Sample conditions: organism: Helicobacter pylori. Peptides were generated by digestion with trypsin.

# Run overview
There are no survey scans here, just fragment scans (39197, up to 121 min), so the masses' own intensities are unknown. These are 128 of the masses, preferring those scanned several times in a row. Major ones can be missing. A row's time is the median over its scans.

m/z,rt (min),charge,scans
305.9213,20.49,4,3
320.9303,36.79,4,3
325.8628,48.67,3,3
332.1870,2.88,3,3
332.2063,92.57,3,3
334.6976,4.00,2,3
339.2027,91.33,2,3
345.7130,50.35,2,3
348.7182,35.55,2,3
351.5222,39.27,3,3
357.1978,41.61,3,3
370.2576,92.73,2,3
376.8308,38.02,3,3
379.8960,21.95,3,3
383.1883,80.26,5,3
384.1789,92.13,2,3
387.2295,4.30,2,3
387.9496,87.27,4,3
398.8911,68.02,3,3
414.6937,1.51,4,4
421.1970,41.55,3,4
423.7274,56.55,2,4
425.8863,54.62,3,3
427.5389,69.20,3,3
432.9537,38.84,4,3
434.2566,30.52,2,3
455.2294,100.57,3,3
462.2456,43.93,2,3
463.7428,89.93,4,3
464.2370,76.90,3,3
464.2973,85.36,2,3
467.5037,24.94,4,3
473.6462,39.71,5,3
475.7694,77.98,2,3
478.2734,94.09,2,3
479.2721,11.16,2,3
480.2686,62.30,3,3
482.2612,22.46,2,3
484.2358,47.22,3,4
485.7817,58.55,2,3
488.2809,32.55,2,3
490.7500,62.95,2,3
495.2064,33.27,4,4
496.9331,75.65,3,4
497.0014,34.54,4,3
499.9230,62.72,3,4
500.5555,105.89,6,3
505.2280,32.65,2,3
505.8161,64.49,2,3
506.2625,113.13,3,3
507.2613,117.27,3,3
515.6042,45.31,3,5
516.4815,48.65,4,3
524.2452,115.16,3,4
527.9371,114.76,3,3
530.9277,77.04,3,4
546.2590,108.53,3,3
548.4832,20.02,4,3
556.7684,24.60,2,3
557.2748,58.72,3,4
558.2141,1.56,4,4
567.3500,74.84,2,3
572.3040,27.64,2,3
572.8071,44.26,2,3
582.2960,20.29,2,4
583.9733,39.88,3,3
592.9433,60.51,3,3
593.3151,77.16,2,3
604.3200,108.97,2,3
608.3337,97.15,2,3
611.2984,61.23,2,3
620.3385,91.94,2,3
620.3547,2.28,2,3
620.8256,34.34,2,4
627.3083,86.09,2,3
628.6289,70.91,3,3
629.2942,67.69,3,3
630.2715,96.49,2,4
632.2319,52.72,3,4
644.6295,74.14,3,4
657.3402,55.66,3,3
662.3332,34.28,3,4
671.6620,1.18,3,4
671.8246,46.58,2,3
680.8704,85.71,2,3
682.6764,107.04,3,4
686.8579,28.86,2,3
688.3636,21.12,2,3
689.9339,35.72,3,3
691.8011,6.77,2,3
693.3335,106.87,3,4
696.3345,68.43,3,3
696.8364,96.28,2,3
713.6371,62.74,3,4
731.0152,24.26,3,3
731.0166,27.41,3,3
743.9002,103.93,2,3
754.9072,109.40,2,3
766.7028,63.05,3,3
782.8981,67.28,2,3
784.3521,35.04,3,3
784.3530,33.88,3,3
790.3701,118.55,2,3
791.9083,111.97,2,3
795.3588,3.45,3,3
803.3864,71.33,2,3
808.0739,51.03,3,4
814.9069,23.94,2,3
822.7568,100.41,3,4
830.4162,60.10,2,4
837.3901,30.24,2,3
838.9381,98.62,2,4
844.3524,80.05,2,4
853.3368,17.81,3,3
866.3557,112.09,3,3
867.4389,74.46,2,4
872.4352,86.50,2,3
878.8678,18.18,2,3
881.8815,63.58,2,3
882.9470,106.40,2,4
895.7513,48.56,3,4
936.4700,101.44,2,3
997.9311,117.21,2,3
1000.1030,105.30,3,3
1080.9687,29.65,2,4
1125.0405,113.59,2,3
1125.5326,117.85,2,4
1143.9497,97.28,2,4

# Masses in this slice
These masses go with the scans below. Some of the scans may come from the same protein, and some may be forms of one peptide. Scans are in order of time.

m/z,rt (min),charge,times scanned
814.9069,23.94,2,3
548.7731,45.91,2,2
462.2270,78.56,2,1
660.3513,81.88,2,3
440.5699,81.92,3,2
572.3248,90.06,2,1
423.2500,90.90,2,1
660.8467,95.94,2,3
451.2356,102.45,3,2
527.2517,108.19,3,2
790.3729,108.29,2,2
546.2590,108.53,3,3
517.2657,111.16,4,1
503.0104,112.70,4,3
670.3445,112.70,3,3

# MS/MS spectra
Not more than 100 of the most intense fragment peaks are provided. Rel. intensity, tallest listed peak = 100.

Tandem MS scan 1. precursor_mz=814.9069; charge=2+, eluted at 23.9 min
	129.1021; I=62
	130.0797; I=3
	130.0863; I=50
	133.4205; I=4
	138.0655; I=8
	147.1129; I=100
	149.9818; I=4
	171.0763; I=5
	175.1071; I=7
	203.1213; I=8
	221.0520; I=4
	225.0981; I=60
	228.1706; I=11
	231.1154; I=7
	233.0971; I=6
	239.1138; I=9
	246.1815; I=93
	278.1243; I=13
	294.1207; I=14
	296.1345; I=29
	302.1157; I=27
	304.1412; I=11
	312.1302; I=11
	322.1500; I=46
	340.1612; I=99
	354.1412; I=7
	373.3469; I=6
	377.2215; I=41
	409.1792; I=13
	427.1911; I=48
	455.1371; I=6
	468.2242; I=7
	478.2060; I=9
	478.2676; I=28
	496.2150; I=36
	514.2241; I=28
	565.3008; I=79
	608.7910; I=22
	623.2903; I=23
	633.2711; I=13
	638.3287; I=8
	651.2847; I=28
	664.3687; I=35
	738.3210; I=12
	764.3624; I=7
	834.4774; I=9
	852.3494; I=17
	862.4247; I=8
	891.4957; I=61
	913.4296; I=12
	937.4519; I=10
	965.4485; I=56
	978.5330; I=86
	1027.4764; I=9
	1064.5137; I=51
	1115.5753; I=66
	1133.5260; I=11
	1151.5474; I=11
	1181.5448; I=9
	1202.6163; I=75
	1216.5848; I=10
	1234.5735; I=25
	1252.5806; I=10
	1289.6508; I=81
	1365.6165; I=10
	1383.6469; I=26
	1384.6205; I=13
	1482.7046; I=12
Interpreted peaks:
147.1129,y1
340.1612,b3
246.1815,y2
978.5330,y10
1289.6508,y13
565.3008,y5
1202.6163,y12
1115.5753,y11
129.1021,y1-H2O
891.4957,y9
225.0981,int(HS)
965.4485,b10
1064.5137,b11
130.0863,y1-NH3
427.1911,b4
322.1500,b3-H2O
377.2215,y3
496.2150,b5-H2O
664.3687,y6
514.2241,b5
651.2847,b6
478.2676,y4
1383.6469,b14
1234.5735,b13-H2O
623.2903,a6
852.3494,b9
294.1207,int(HSS-H2O)
633.2711,b6-H2O
409.1792,b4-H2O
738.3210,b7
1482.7046,b15
1133.5260,b12-H2O
1151.5474,b12
228.1706,y2-H2O
312.1302,int(HSS)
1365.6165,b14-H2O
1252.5806,b13
937.4519,a10
834.4774,y8
239.1138,int(TH)
203.1213,int(MV-CO)
231.1154,int(MV)
175.1071,a2
233.0971,int(TM)
Best candidate: TTHSSHSGGLVSTMVK, probability 99%
Protein: Neuraminyllactose-binding hemagglutinin (hpaA, Q48254)

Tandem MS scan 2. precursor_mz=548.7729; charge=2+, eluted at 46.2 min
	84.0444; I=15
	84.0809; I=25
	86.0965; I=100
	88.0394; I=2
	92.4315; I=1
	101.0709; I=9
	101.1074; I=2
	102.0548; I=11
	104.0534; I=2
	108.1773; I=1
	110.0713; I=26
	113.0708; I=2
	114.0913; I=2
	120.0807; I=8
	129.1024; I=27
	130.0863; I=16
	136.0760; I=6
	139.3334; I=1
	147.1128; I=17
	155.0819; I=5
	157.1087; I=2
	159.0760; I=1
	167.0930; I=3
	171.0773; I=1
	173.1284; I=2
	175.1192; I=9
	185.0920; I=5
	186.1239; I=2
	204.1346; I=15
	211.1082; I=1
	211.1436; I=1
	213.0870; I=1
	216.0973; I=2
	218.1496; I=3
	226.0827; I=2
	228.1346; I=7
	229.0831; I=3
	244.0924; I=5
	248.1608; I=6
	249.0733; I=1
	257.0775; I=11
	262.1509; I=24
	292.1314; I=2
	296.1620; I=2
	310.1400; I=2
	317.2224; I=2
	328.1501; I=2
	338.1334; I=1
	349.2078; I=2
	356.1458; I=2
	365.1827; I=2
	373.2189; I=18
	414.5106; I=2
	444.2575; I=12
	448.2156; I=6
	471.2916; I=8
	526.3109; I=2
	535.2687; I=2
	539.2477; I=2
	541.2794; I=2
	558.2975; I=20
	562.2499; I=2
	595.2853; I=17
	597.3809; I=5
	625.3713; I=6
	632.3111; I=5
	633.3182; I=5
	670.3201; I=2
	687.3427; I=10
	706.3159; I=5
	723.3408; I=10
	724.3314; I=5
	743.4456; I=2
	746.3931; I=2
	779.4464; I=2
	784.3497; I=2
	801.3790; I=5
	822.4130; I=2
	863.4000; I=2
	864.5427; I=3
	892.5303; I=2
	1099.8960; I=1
Interpreted peaks:
86.0965,immonium L/I
558.2975,y5
373.2189,y3
84.0444,a1
444.2575,y4
102.0548,immonium E
687.3427,y6
175.1192,y1
101.0709,immonium Q
724.3314,b7
155.0819,a2
801.3790,y7
706.3159,b7-H2O
539.2477,b5
784.3497,y7-NH3
296.1620,b3
670.3201,y6-NH3
157.1087,y1-H2O
541.2794,y5-NH3
Best candidate: [Gln->pyro-Glu]-QALNENAPTR, probability 99%
Protein: Phosphoglycerate kinase (pgk, Q9ZJP1)

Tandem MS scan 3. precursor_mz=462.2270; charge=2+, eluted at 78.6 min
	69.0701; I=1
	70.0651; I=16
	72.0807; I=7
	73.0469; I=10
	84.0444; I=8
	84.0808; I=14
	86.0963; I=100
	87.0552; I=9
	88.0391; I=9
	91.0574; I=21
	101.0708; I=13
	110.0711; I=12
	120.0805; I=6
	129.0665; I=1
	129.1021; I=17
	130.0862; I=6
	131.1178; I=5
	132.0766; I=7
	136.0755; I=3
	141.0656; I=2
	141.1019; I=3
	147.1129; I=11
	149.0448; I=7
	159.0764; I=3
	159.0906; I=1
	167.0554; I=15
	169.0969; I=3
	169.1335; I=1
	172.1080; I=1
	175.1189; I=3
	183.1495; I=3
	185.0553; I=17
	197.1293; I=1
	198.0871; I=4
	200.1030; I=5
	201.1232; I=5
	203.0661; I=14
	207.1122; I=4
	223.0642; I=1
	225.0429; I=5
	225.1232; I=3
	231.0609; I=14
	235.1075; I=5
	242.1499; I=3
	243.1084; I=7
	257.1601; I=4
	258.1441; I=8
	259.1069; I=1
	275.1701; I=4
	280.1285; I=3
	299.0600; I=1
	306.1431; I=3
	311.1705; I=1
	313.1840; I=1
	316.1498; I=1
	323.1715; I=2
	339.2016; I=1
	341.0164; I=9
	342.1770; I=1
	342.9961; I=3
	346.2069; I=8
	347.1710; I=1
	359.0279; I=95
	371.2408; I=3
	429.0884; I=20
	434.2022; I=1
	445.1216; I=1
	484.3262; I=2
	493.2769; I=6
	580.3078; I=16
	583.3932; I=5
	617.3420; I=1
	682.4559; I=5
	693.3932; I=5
Interpreted peaks:
86.0963,immonium L/I
129.1021,y1-H2O
580.3078,y5
203.0661,a2
231.0609,b2
84.0808,immonium K-NH3
101.0708,immonium Q
147.1129,y1
88.0391,a1
346.2069,y3
84.0444,immonium Q-NH3
258.1441,y2-NH3
493.2769,y4
120.0805,immonium F
130.0862,y1-NH3
693.3932,y6
257.1601,y2-H2O
275.1701,y2
306.1431,int(SFA)
347.1710,int(FAQ)
316.1498,a3
434.2022,int(SFAQ)
Best candidate: DDLSFAQK, probability 99%
Protein: a variant or close relative of Neuraminyllactose-binding hemagglutinin (hpaA, Q48254)

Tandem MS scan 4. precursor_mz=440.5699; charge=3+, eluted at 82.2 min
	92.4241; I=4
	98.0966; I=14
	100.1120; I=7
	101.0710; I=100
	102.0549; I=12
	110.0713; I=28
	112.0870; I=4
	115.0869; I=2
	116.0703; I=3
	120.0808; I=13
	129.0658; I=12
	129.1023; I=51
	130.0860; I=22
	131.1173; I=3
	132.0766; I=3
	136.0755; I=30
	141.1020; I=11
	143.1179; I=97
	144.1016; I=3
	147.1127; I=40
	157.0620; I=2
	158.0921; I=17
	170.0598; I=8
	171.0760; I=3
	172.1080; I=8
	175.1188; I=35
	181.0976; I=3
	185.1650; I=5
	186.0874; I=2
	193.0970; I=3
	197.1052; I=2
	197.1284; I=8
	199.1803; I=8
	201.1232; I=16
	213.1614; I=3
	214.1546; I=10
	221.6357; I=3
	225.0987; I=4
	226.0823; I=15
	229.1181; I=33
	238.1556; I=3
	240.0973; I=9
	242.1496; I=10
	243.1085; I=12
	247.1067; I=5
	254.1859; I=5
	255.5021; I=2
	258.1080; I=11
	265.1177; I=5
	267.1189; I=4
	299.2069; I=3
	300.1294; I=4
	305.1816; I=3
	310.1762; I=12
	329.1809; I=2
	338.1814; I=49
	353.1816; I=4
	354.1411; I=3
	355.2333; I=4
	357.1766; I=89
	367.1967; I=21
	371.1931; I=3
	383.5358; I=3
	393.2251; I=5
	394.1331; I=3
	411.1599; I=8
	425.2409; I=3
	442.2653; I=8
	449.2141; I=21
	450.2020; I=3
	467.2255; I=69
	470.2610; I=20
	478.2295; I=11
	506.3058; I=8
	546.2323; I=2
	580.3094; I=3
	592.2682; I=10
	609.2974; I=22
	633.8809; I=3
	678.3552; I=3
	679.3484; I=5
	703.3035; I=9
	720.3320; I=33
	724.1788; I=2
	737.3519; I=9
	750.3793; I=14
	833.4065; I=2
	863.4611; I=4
Interpreted peaks:
101.0710,immonium Q
357.1766,b3
129.1023,y1-H2O
147.1127,y1
229.1181,b2
720.3320,y6-NH3
136.0755,immonium Y
130.0860,y1-NH3
609.2974,y5
367.1967,y3
470.2610,b4
201.1232,a2
102.0549,immonium E
310.1762,y2
478.2295,y4-NH3
592.2682,y5-NH3
737.3519,y6
442.2653,a4
300.1294,int(NQG)
353.1816,int(EQI-H2O)
355.2333,int(QIL)
371.1931,int(EQI)
329.1809,a3
833.4065,y7-NH3
Best candidate: VEQILQNQGYK, probability 99%
Protein: Neuraminyllactose-binding hemagglutinin (hpaA, Q48254)

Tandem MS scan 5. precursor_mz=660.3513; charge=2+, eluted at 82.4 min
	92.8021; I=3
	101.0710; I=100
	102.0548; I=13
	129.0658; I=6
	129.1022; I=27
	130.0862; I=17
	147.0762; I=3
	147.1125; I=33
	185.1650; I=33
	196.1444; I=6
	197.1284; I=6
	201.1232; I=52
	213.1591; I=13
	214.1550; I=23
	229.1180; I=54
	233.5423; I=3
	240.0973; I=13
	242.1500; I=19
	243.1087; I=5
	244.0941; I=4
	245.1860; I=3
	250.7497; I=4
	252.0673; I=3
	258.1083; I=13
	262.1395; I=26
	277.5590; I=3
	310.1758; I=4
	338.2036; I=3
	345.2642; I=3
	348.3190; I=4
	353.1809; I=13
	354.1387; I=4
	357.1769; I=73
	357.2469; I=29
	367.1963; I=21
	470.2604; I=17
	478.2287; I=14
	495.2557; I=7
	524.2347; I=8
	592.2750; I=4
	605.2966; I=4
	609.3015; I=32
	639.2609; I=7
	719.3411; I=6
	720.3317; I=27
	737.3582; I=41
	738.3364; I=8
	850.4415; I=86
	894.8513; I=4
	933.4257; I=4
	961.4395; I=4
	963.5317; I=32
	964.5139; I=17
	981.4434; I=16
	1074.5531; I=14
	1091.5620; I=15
The same neutral mass as scan 4, at another charge and at about the same time. Shared peaks include that scan's b2, b3, b4, y1, y2, y3, y5 and y6.
Interpreted peaks:
101.0710,immonium Q
850.4415,y7
357.1769,b3
229.1180,b2
201.1232,a2
737.3582,y6
147.1125,y1
963.5317,y8
609.3015,y5
129.1022,y1-H2O
720.3317,y6-NH3
214.1550,int(QI-CO)
367.1963,y3
242.1500,int(QI)
470.2604,b4
130.0862,y1-NH3
478.2287,y4-NH3
1074.5531,y9-NH3
258.1083,int(EQ)
240.0973,int(EQ-H2O)
102.0548,immonium E
495.2557,y4
243.1087,int(QN)
592.2750,y5-NH3
310.1758,y2
Best candidate: VEQILQNQGYK, probability 99%
Protein: Neuraminyllactose-binding hemagglutinin (hpaA, Q48254)

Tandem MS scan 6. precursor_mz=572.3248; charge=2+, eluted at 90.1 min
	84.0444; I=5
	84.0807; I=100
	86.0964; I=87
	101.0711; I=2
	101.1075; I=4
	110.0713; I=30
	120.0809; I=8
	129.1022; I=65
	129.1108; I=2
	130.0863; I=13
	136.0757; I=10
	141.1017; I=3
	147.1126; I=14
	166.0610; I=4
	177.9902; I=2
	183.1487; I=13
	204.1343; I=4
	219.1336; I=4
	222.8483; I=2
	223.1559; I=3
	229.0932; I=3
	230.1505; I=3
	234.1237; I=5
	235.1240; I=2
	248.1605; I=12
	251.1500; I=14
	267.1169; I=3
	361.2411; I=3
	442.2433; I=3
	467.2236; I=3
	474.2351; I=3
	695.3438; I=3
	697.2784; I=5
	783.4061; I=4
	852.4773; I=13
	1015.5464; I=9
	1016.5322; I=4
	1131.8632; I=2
Interpreted peaks:
84.0807,immonium K-NH3
86.0964,immonium L/I
129.1022,y1-H2O
147.1126,y1
130.0863,y1-NH3
852.4773,y8
248.1605,y2
136.0757,immonium Y
1015.5464,y9
101.1075,a1
783.4061,b7
361.2411,y3
230.1505,y2-H2O
Best candidate: KYGAYSLITK, probability 90%
Protein: site-specific DNA-methyltransferase (adenine-specific) (F7218_04120, A0A7K1P049)

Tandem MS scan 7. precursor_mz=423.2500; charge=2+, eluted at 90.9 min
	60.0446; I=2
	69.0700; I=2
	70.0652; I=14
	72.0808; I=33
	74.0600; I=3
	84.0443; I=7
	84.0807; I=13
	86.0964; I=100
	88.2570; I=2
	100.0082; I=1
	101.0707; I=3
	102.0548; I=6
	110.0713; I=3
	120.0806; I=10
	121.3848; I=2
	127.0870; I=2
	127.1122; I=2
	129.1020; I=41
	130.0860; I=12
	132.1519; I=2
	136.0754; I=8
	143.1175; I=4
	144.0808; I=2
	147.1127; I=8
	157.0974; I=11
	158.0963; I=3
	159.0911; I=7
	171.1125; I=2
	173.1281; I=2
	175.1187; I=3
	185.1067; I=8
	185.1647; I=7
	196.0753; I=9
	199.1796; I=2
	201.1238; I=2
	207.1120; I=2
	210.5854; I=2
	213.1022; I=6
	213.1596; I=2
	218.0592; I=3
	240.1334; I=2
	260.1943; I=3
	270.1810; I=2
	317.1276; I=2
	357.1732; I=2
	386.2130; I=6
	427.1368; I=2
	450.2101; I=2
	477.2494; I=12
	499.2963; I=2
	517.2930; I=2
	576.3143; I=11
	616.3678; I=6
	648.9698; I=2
Interpreted peaks:
86.0964,immonium L/I
129.1020,a2
72.0808,immonium V
84.0807,immonium K-NH3
477.2494,y4
130.0860,y1-NH3
157.0974,b2
576.3143,y5
147.1127,y1
185.1647,int(VL-CO)
260.1943,y2
218.0592,int(GC[Carbamidomethyl])
317.1276,int(VGC[Carbamidomethyl])
213.1596,int(VL)
270.1810,b3
Best candidate: GVLVGC[Carbamidomethyl]LK, probability 95%
Protein: Methionyl-tRNA formyltransferase (fmt, A0A1Q9JC29)

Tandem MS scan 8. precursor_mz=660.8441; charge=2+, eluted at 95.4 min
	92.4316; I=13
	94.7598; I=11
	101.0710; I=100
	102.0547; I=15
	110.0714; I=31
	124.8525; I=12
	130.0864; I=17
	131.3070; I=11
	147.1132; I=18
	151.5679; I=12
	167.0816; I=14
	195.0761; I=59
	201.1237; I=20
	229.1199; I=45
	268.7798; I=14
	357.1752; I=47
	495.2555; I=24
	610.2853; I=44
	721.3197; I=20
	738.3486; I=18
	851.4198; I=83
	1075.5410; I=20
Relative to scan 5, the neutral mass is about 0.99 Da heavier. The peaks in common include scan 5's b2, b3, y1 and y4. Moved by the same mass: that scan's y5 to 610.2853, y6 to 738.3486, y7 to 851.4198.
Interpreted peaks:
101.0710,immonium Q
851.4198,y7
357.1752,b3
229.1199,b2
610.2853,y5
495.2555,y4
1075.5410,y9-NH3
721.3197,y6-NH3
201.1237,a2
147.1132,y1
738.3486,y6
130.0864,y1-NH3
102.0547,immonium E
Best candidate: VEQILQN[Deamidated]QGYK, probability 95%
Protein: Neuraminyllactose-binding hemagglutinin (hpaA, Q48254)

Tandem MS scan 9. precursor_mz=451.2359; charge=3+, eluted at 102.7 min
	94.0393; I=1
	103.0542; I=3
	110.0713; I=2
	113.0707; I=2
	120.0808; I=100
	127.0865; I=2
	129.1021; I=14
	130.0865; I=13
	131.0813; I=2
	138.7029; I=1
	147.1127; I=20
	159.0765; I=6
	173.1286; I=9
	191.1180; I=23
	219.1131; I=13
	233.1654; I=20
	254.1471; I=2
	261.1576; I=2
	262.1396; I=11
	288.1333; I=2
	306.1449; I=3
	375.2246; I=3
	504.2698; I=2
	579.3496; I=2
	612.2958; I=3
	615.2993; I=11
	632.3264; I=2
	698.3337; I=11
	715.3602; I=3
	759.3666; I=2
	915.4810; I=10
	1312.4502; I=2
Interpreted peaks:
120.0808,immonium F
233.1654,a2
147.1127,y1
129.1021,y1-H2O
130.0865,y1-NH3
615.2993,y5-NH3
262.1396,y2
375.2246,y3
261.1576,b2
632.3264,y5
504.2698,y4
Best candidate: IFTNIMQEIDK, probability 99%
Protein: a variant or close relative of Neuraminyllactose-binding hemagglutinin (hpaA, Q48254)

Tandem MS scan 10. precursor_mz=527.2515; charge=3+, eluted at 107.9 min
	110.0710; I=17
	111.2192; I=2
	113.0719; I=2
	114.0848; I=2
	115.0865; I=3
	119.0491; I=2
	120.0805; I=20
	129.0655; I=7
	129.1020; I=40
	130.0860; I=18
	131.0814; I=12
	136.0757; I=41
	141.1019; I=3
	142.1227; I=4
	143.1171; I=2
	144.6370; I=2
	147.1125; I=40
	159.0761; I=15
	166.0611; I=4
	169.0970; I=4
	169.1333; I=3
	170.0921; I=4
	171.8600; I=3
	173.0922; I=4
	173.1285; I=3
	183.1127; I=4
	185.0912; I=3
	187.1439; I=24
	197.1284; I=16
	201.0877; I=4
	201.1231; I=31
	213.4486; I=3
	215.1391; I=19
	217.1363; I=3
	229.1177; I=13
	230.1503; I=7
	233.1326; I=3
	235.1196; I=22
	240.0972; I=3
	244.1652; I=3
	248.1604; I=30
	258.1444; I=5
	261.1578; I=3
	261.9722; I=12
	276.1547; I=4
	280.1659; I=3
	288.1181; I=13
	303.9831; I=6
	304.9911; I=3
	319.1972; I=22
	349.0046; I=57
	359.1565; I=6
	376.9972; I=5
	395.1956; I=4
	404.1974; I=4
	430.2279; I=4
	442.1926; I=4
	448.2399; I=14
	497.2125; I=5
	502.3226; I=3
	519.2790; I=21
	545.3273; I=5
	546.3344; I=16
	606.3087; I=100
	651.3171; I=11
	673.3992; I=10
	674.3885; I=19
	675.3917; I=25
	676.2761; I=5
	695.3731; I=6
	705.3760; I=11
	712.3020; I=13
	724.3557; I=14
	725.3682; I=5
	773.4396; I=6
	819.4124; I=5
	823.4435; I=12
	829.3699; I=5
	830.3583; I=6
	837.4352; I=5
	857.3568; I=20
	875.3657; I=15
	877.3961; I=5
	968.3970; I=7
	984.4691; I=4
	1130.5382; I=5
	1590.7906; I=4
Interpreted peaks:
606.3087,y6
136.0757,immonium Y
129.1020,y1-H2O
147.1125,y1
248.1604,y2
319.1972,y3
235.1196,int(PH)
519.2790,y5
120.0805,immonium F
857.3568,b8-H2O
130.0860,y1-NH3
110.0710,immonium H
875.3657,b8
159.0761,int(GT)
448.2399,y4
288.1181,int(SAE)
712.3020,b7
131.0814,int(GT-CO)
705.3760,y7
230.1503,y2-H2O
359.1565,int(SAEA)
1130.5382,y10
258.1444,int(VSA)
497.2125,int(PHFD)
173.0922,int(AT)
430.2279,y4-H2O
201.0877,int(AE)
Best candidate: GGTPHFDYVSAEATK, probability 99%
Protein: 6,7-dimethyl-8-ribityllumazine synthase (ribH, A0A6F8EW73)

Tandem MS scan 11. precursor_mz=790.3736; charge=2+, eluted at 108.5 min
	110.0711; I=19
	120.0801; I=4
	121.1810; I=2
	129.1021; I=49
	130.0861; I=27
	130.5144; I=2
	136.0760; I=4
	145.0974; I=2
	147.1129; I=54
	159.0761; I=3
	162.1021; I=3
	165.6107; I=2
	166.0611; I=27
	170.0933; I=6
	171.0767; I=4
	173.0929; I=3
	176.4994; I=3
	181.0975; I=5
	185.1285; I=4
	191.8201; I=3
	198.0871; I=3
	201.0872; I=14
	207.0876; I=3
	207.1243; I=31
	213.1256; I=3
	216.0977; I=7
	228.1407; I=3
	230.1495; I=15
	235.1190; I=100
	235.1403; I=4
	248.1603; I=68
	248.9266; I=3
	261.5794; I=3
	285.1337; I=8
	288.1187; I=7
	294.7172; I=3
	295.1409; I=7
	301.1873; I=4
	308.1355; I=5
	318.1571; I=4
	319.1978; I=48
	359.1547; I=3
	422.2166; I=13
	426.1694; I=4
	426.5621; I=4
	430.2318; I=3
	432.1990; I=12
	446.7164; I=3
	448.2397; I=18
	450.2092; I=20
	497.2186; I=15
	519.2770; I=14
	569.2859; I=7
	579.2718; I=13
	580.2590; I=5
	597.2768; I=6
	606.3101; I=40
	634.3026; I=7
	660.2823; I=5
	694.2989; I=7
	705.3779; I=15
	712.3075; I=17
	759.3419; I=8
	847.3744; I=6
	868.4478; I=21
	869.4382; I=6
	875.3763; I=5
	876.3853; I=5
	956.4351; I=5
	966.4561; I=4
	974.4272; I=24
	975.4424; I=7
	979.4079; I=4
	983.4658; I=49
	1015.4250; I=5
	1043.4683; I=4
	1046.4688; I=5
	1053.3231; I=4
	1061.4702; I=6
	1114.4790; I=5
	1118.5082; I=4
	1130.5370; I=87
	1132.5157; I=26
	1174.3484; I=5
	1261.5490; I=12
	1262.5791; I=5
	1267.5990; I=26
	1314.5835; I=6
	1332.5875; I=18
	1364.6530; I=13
Same neutral mass as scan 10, in a different charge state. The peaks in common include scan 10's y1, y2, y3, y4, y5, y6, y7 and y10.
Interpreted peaks:
235.1190,int(PH)
1130.5370,y10
248.1603,y2
147.1129,y1
129.1021,y1-H2O
983.4658,y9
319.1978,y3
606.3101,y6
207.1243,int(PH-CO)
130.0861,y1-NH3
1267.5990,y11
1132.5157,b11
868.4478,y8
450.2092,b5
110.0711,immonium H
448.2397,y4
1332.5875,b13
712.3075,b7
705.3779,y7
230.1495,y2-H2O
201.0872,int(AE)
519.2770,y5
579.2718,b6-H2O
422.2166,a5
1364.6530,y12
1261.5490,b12
432.1990,b5-H2O
285.1337,int(HF)
759.3419,int(PHFDYV)
216.0977,b3
569.2859,a6
694.2989,b7-H2O
295.1409,b4-H2O
634.3026,y11++
288.1187,int(SAE)
597.2768,b6
1314.5835,b13-H2O
847.3744,a8
1061.4702,b10
660.2823,int(PHFDY)
956.4351,b9-H2O
876.3853,b8 M+1
875.3763,b8
1043.4683,b10-H2O
426.1694,int(FDY)
136.0760,immonium Y
301.1873,y3-H2O
120.0801,immonium F
359.1547,int(SAEA)
198.0871,b3-H2O
430.2318,y4-H2O
173.0929,int(AT)
159.0761,int(GT)
145.0974,int(AT-CO)
Best candidate: GGTPHFDYVSAEATK, probability 99%
Protein: 6,7-dimethyl-8-ribityllumazine synthase (ribH, A0A6F8EW73)

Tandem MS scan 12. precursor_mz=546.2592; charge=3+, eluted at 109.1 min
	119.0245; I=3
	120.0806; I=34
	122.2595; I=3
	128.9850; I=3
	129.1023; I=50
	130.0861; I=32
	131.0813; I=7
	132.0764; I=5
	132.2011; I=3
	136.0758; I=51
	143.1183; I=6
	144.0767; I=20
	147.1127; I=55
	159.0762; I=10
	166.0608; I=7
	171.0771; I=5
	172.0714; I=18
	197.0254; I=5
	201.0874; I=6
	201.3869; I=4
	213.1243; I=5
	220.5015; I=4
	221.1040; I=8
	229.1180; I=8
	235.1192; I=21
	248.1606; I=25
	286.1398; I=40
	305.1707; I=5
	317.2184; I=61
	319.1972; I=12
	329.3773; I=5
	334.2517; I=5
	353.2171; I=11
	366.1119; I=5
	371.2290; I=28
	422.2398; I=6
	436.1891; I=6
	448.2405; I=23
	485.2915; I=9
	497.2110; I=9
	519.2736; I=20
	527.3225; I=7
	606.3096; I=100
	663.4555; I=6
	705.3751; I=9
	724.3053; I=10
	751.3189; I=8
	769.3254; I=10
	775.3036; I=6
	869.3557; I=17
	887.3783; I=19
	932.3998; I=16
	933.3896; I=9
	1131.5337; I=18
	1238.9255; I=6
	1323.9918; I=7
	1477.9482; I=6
Relative to scan 10, this peptide measures about 57.02 Da heavier. Recurring here: scan 10's y1, y2, y3, y4, y5, y6 and y7. Moved by the same mass: that scan's b7 to 769.3254.
Interpreted peaks:
606.3096,y6
147.1127,y1
136.0758,immonium Y
129.1023,y1-H2O
120.0806,immonium F
130.0861,y1-NH3
248.1606,y2
448.2405,y4
235.1192,int(PH)
144.0767,a2
519.2736,y5
172.0714,b2
319.1972,y3
159.0762,int(GT)
769.3254,b7
705.3751,y7
497.2110,int(PHFD)
751.3189,b7-H2O
131.0813,int(GT-CO)
201.0874,int(AE)
Best candidate: [Carbamidomethyl]-GGTPHFDYVSAEATK, probability 70% / none of these, probability 30%
Protein: 6,7-dimethyl-8-ribityllumazine synthase (ribH, A0A6F8EW73), if the peptide is right

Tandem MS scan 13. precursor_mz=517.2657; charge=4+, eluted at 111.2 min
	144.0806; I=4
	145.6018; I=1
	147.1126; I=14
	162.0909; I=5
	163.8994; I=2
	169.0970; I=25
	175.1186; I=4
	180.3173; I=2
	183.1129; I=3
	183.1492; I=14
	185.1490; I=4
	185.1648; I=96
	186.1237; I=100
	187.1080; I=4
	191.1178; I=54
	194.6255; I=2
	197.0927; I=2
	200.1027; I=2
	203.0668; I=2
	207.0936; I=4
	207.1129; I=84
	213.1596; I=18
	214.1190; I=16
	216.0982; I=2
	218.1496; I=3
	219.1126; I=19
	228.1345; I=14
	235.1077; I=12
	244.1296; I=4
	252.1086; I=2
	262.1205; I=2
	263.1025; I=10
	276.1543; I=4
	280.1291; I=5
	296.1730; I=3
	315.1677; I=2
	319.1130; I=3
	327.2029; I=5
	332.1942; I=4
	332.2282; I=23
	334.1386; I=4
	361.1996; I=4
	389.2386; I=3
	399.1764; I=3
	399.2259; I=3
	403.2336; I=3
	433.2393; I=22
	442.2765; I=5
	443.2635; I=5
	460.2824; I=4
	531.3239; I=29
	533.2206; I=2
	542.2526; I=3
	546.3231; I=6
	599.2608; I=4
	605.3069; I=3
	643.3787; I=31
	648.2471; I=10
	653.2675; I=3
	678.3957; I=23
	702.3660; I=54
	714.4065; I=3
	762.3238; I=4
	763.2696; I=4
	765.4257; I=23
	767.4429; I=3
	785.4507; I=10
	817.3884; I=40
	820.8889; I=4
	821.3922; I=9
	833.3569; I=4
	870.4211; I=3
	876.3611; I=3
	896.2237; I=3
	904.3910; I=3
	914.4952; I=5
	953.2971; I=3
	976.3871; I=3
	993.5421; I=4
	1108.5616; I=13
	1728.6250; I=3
Interpreted peaks:
185.1648,a2
531.3239,y4
332.2282,y2
678.3957,y5
765.4257,y6
213.1596,b2
147.1126,y1
1108.5616,y9
327.2029,b3
442.2765,y3-H2O
443.2635,y3-NH3
993.5421,y8
820.8889,y14++
460.2824,y3
870.4211,y15++
Best candidate: VINVDSSDKDDLSFAQK[Carbamidomethyl]K, probability 80% / VINVDSSDKDDLSFAQKK[Carbamidomethyl], probability 10%
The site of the modification is ambiguous.
Protein: a variant or close relative of Neuraminyllactose-binding hemagglutinin (hpaA, Q48254)

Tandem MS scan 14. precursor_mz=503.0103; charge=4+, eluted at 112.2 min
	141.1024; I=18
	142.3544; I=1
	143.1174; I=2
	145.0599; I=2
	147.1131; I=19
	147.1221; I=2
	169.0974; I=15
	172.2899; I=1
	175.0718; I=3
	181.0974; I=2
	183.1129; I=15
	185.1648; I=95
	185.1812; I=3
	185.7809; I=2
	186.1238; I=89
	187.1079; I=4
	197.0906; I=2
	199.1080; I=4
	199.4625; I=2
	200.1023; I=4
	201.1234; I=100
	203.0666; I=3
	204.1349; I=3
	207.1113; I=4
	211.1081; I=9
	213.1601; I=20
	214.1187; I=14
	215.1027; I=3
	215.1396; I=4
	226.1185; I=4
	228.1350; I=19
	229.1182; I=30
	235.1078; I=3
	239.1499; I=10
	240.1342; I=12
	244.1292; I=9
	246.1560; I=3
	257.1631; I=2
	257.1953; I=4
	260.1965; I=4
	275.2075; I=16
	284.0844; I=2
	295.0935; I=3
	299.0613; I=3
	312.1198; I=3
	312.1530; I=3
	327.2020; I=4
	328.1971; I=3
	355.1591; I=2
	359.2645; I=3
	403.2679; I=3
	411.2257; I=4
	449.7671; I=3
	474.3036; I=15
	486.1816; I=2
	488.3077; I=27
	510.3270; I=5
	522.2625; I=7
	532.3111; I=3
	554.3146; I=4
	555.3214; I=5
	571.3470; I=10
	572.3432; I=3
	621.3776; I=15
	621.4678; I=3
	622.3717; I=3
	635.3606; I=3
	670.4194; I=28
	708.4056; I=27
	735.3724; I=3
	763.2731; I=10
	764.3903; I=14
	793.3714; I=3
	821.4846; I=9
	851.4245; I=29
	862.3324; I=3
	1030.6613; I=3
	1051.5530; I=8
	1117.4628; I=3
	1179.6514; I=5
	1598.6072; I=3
Interpreted peaks:
185.1648,a2
708.4056,y6
213.1601,b2
147.1131,y1
275.2075,y2
474.3036,y4
621.3776,y5
821.4846,y7
1051.5530,y9
1179.6514,y10
257.1953,y2-H2O
327.2020,b3
403.2679,y3
328.1971,int(AQK)
Best candidate: VINVDSSDKDDLSFAQKK, probability 99%
Protein: a variant or close relative of Neuraminyllactose-binding hemagglutinin (hpaA, Q48254)

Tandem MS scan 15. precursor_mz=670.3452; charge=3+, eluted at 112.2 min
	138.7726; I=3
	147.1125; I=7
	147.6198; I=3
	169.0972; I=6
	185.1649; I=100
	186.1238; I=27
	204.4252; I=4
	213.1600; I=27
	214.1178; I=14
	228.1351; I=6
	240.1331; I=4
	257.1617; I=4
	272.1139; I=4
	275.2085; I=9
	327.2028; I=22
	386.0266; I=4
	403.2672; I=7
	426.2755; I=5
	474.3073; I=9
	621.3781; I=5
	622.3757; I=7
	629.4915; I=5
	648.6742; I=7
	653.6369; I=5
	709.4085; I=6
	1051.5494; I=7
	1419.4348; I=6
Same neutral mass as scan 14, at another charge and at about the same time. Shared peaks include scan 14's b2, b3, y1, y2, y3, y4, y5 and y9.
Interpreted peaks:
185.1649,a2
213.1600,b2
186.1238,int(NV-CO)
327.2028,b3
214.1178,int(NV)
275.2085,y2
474.3073,y4
1051.5494,y9
403.2672,y3
147.1125,y1
228.1351,int(IN)
426.2755,b4
621.3781,y5
257.1617,int(QK)
Best candidate: VINVDSSDKDDLSFAQKK, probability 99%
Protein: a variant or close relative of Neuraminyllactose-binding hemagglutinin (hpaA, Q48254)

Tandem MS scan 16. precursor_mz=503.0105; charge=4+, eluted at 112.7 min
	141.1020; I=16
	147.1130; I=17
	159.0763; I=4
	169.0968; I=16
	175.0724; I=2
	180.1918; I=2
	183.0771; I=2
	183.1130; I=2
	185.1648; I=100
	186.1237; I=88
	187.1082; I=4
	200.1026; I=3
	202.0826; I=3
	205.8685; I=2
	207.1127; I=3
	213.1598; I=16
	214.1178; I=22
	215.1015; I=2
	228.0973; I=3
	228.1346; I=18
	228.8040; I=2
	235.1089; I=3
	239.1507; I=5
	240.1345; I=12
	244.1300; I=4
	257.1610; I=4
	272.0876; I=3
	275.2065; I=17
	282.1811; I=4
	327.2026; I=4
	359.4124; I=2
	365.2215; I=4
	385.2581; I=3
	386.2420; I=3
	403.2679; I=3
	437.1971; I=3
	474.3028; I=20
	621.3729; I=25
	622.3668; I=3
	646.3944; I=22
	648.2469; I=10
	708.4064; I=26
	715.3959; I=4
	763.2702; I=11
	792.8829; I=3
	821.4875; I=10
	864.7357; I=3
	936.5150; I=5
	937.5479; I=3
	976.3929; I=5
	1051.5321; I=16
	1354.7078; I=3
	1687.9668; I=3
Same precursor as scan 14. The peaks in common include that scan's y1, y2, y3, y4, y5, y6, y7 and y9.
Interpreted peaks:
185.1648,a2
186.1237,int(NV-CO)
708.4064,y6
621.3729,y5
214.1178,int(NV)
474.3028,y4
228.1346,int(IN)
275.2065,y2
147.1130,y1
1051.5321,y9
213.1598,b2
821.4875,y7
936.5150,y8
257.1610,int(QK)
244.1300,int(DK)
187.1082,int(VD-CO)
327.2026,b3
207.1127,int(SF-CO)
403.2679,y3
385.2581,y3-H2O
386.2420,y3-NH3
200.1026,int(AQ)
235.1089,int(SF)
215.1015,int(VD)
175.0724,int(SS)
Best candidate: VINVDSSDKDDLSFAQKK, probability 99%
Protein: a variant or close relative of Neuraminyllactose-binding hemagglutinin (hpaA, Q48254)

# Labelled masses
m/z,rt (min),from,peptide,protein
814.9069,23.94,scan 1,TTHSSHSGGLVSTMVK,hpaA
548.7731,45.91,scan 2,[Gln->pyro-Glu]-QALNENAPTR,pgk
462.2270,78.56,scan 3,DDLSFAQK,a variant or close relative of hpaA
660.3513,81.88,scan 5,VEQILQNQGYK,hpaA
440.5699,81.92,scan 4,VEQILQNQGYK,hpaA
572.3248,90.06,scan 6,KYGAYSLITK,site-specific DNA-methyltransferase (adenine-specific) (A0A7K1P049)
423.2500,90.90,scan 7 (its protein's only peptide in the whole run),GVLVGC[Carbamidomethyl]LK,fmt (rests on one peptide)
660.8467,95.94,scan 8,VEQILQN[Deamidated]QGYK,hpaA
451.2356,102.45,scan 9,IFTNIMQEIDK,a variant or close relative of hpaA
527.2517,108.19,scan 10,GGTPHFDYVSAEATK,ribH
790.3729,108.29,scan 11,GGTPHFDYVSAEATK,ribH
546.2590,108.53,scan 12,[Carbamidomethyl]-GGTPHFDYVSAEATK (uncertain),"ribH, if the peptide is right"
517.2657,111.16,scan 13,VINVDSSDKDDLSFAQK[Carbamidomethyl]K (site uncertain),a variant or close relative of hpaA
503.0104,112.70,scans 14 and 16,VINVDSSDKDDLSFAQKK,a variant or close relative of hpaA
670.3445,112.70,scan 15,VINVDSSDKDDLSFAQKK,a variant or close relative of hpaA

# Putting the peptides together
- Scans 1, 3, 4, 5, 8, 9, 13, 14, 15 and 16: 5 peptides of Neuraminyllactose-binding hemagglutinin (hpaA, Q48254) or of its close relatives.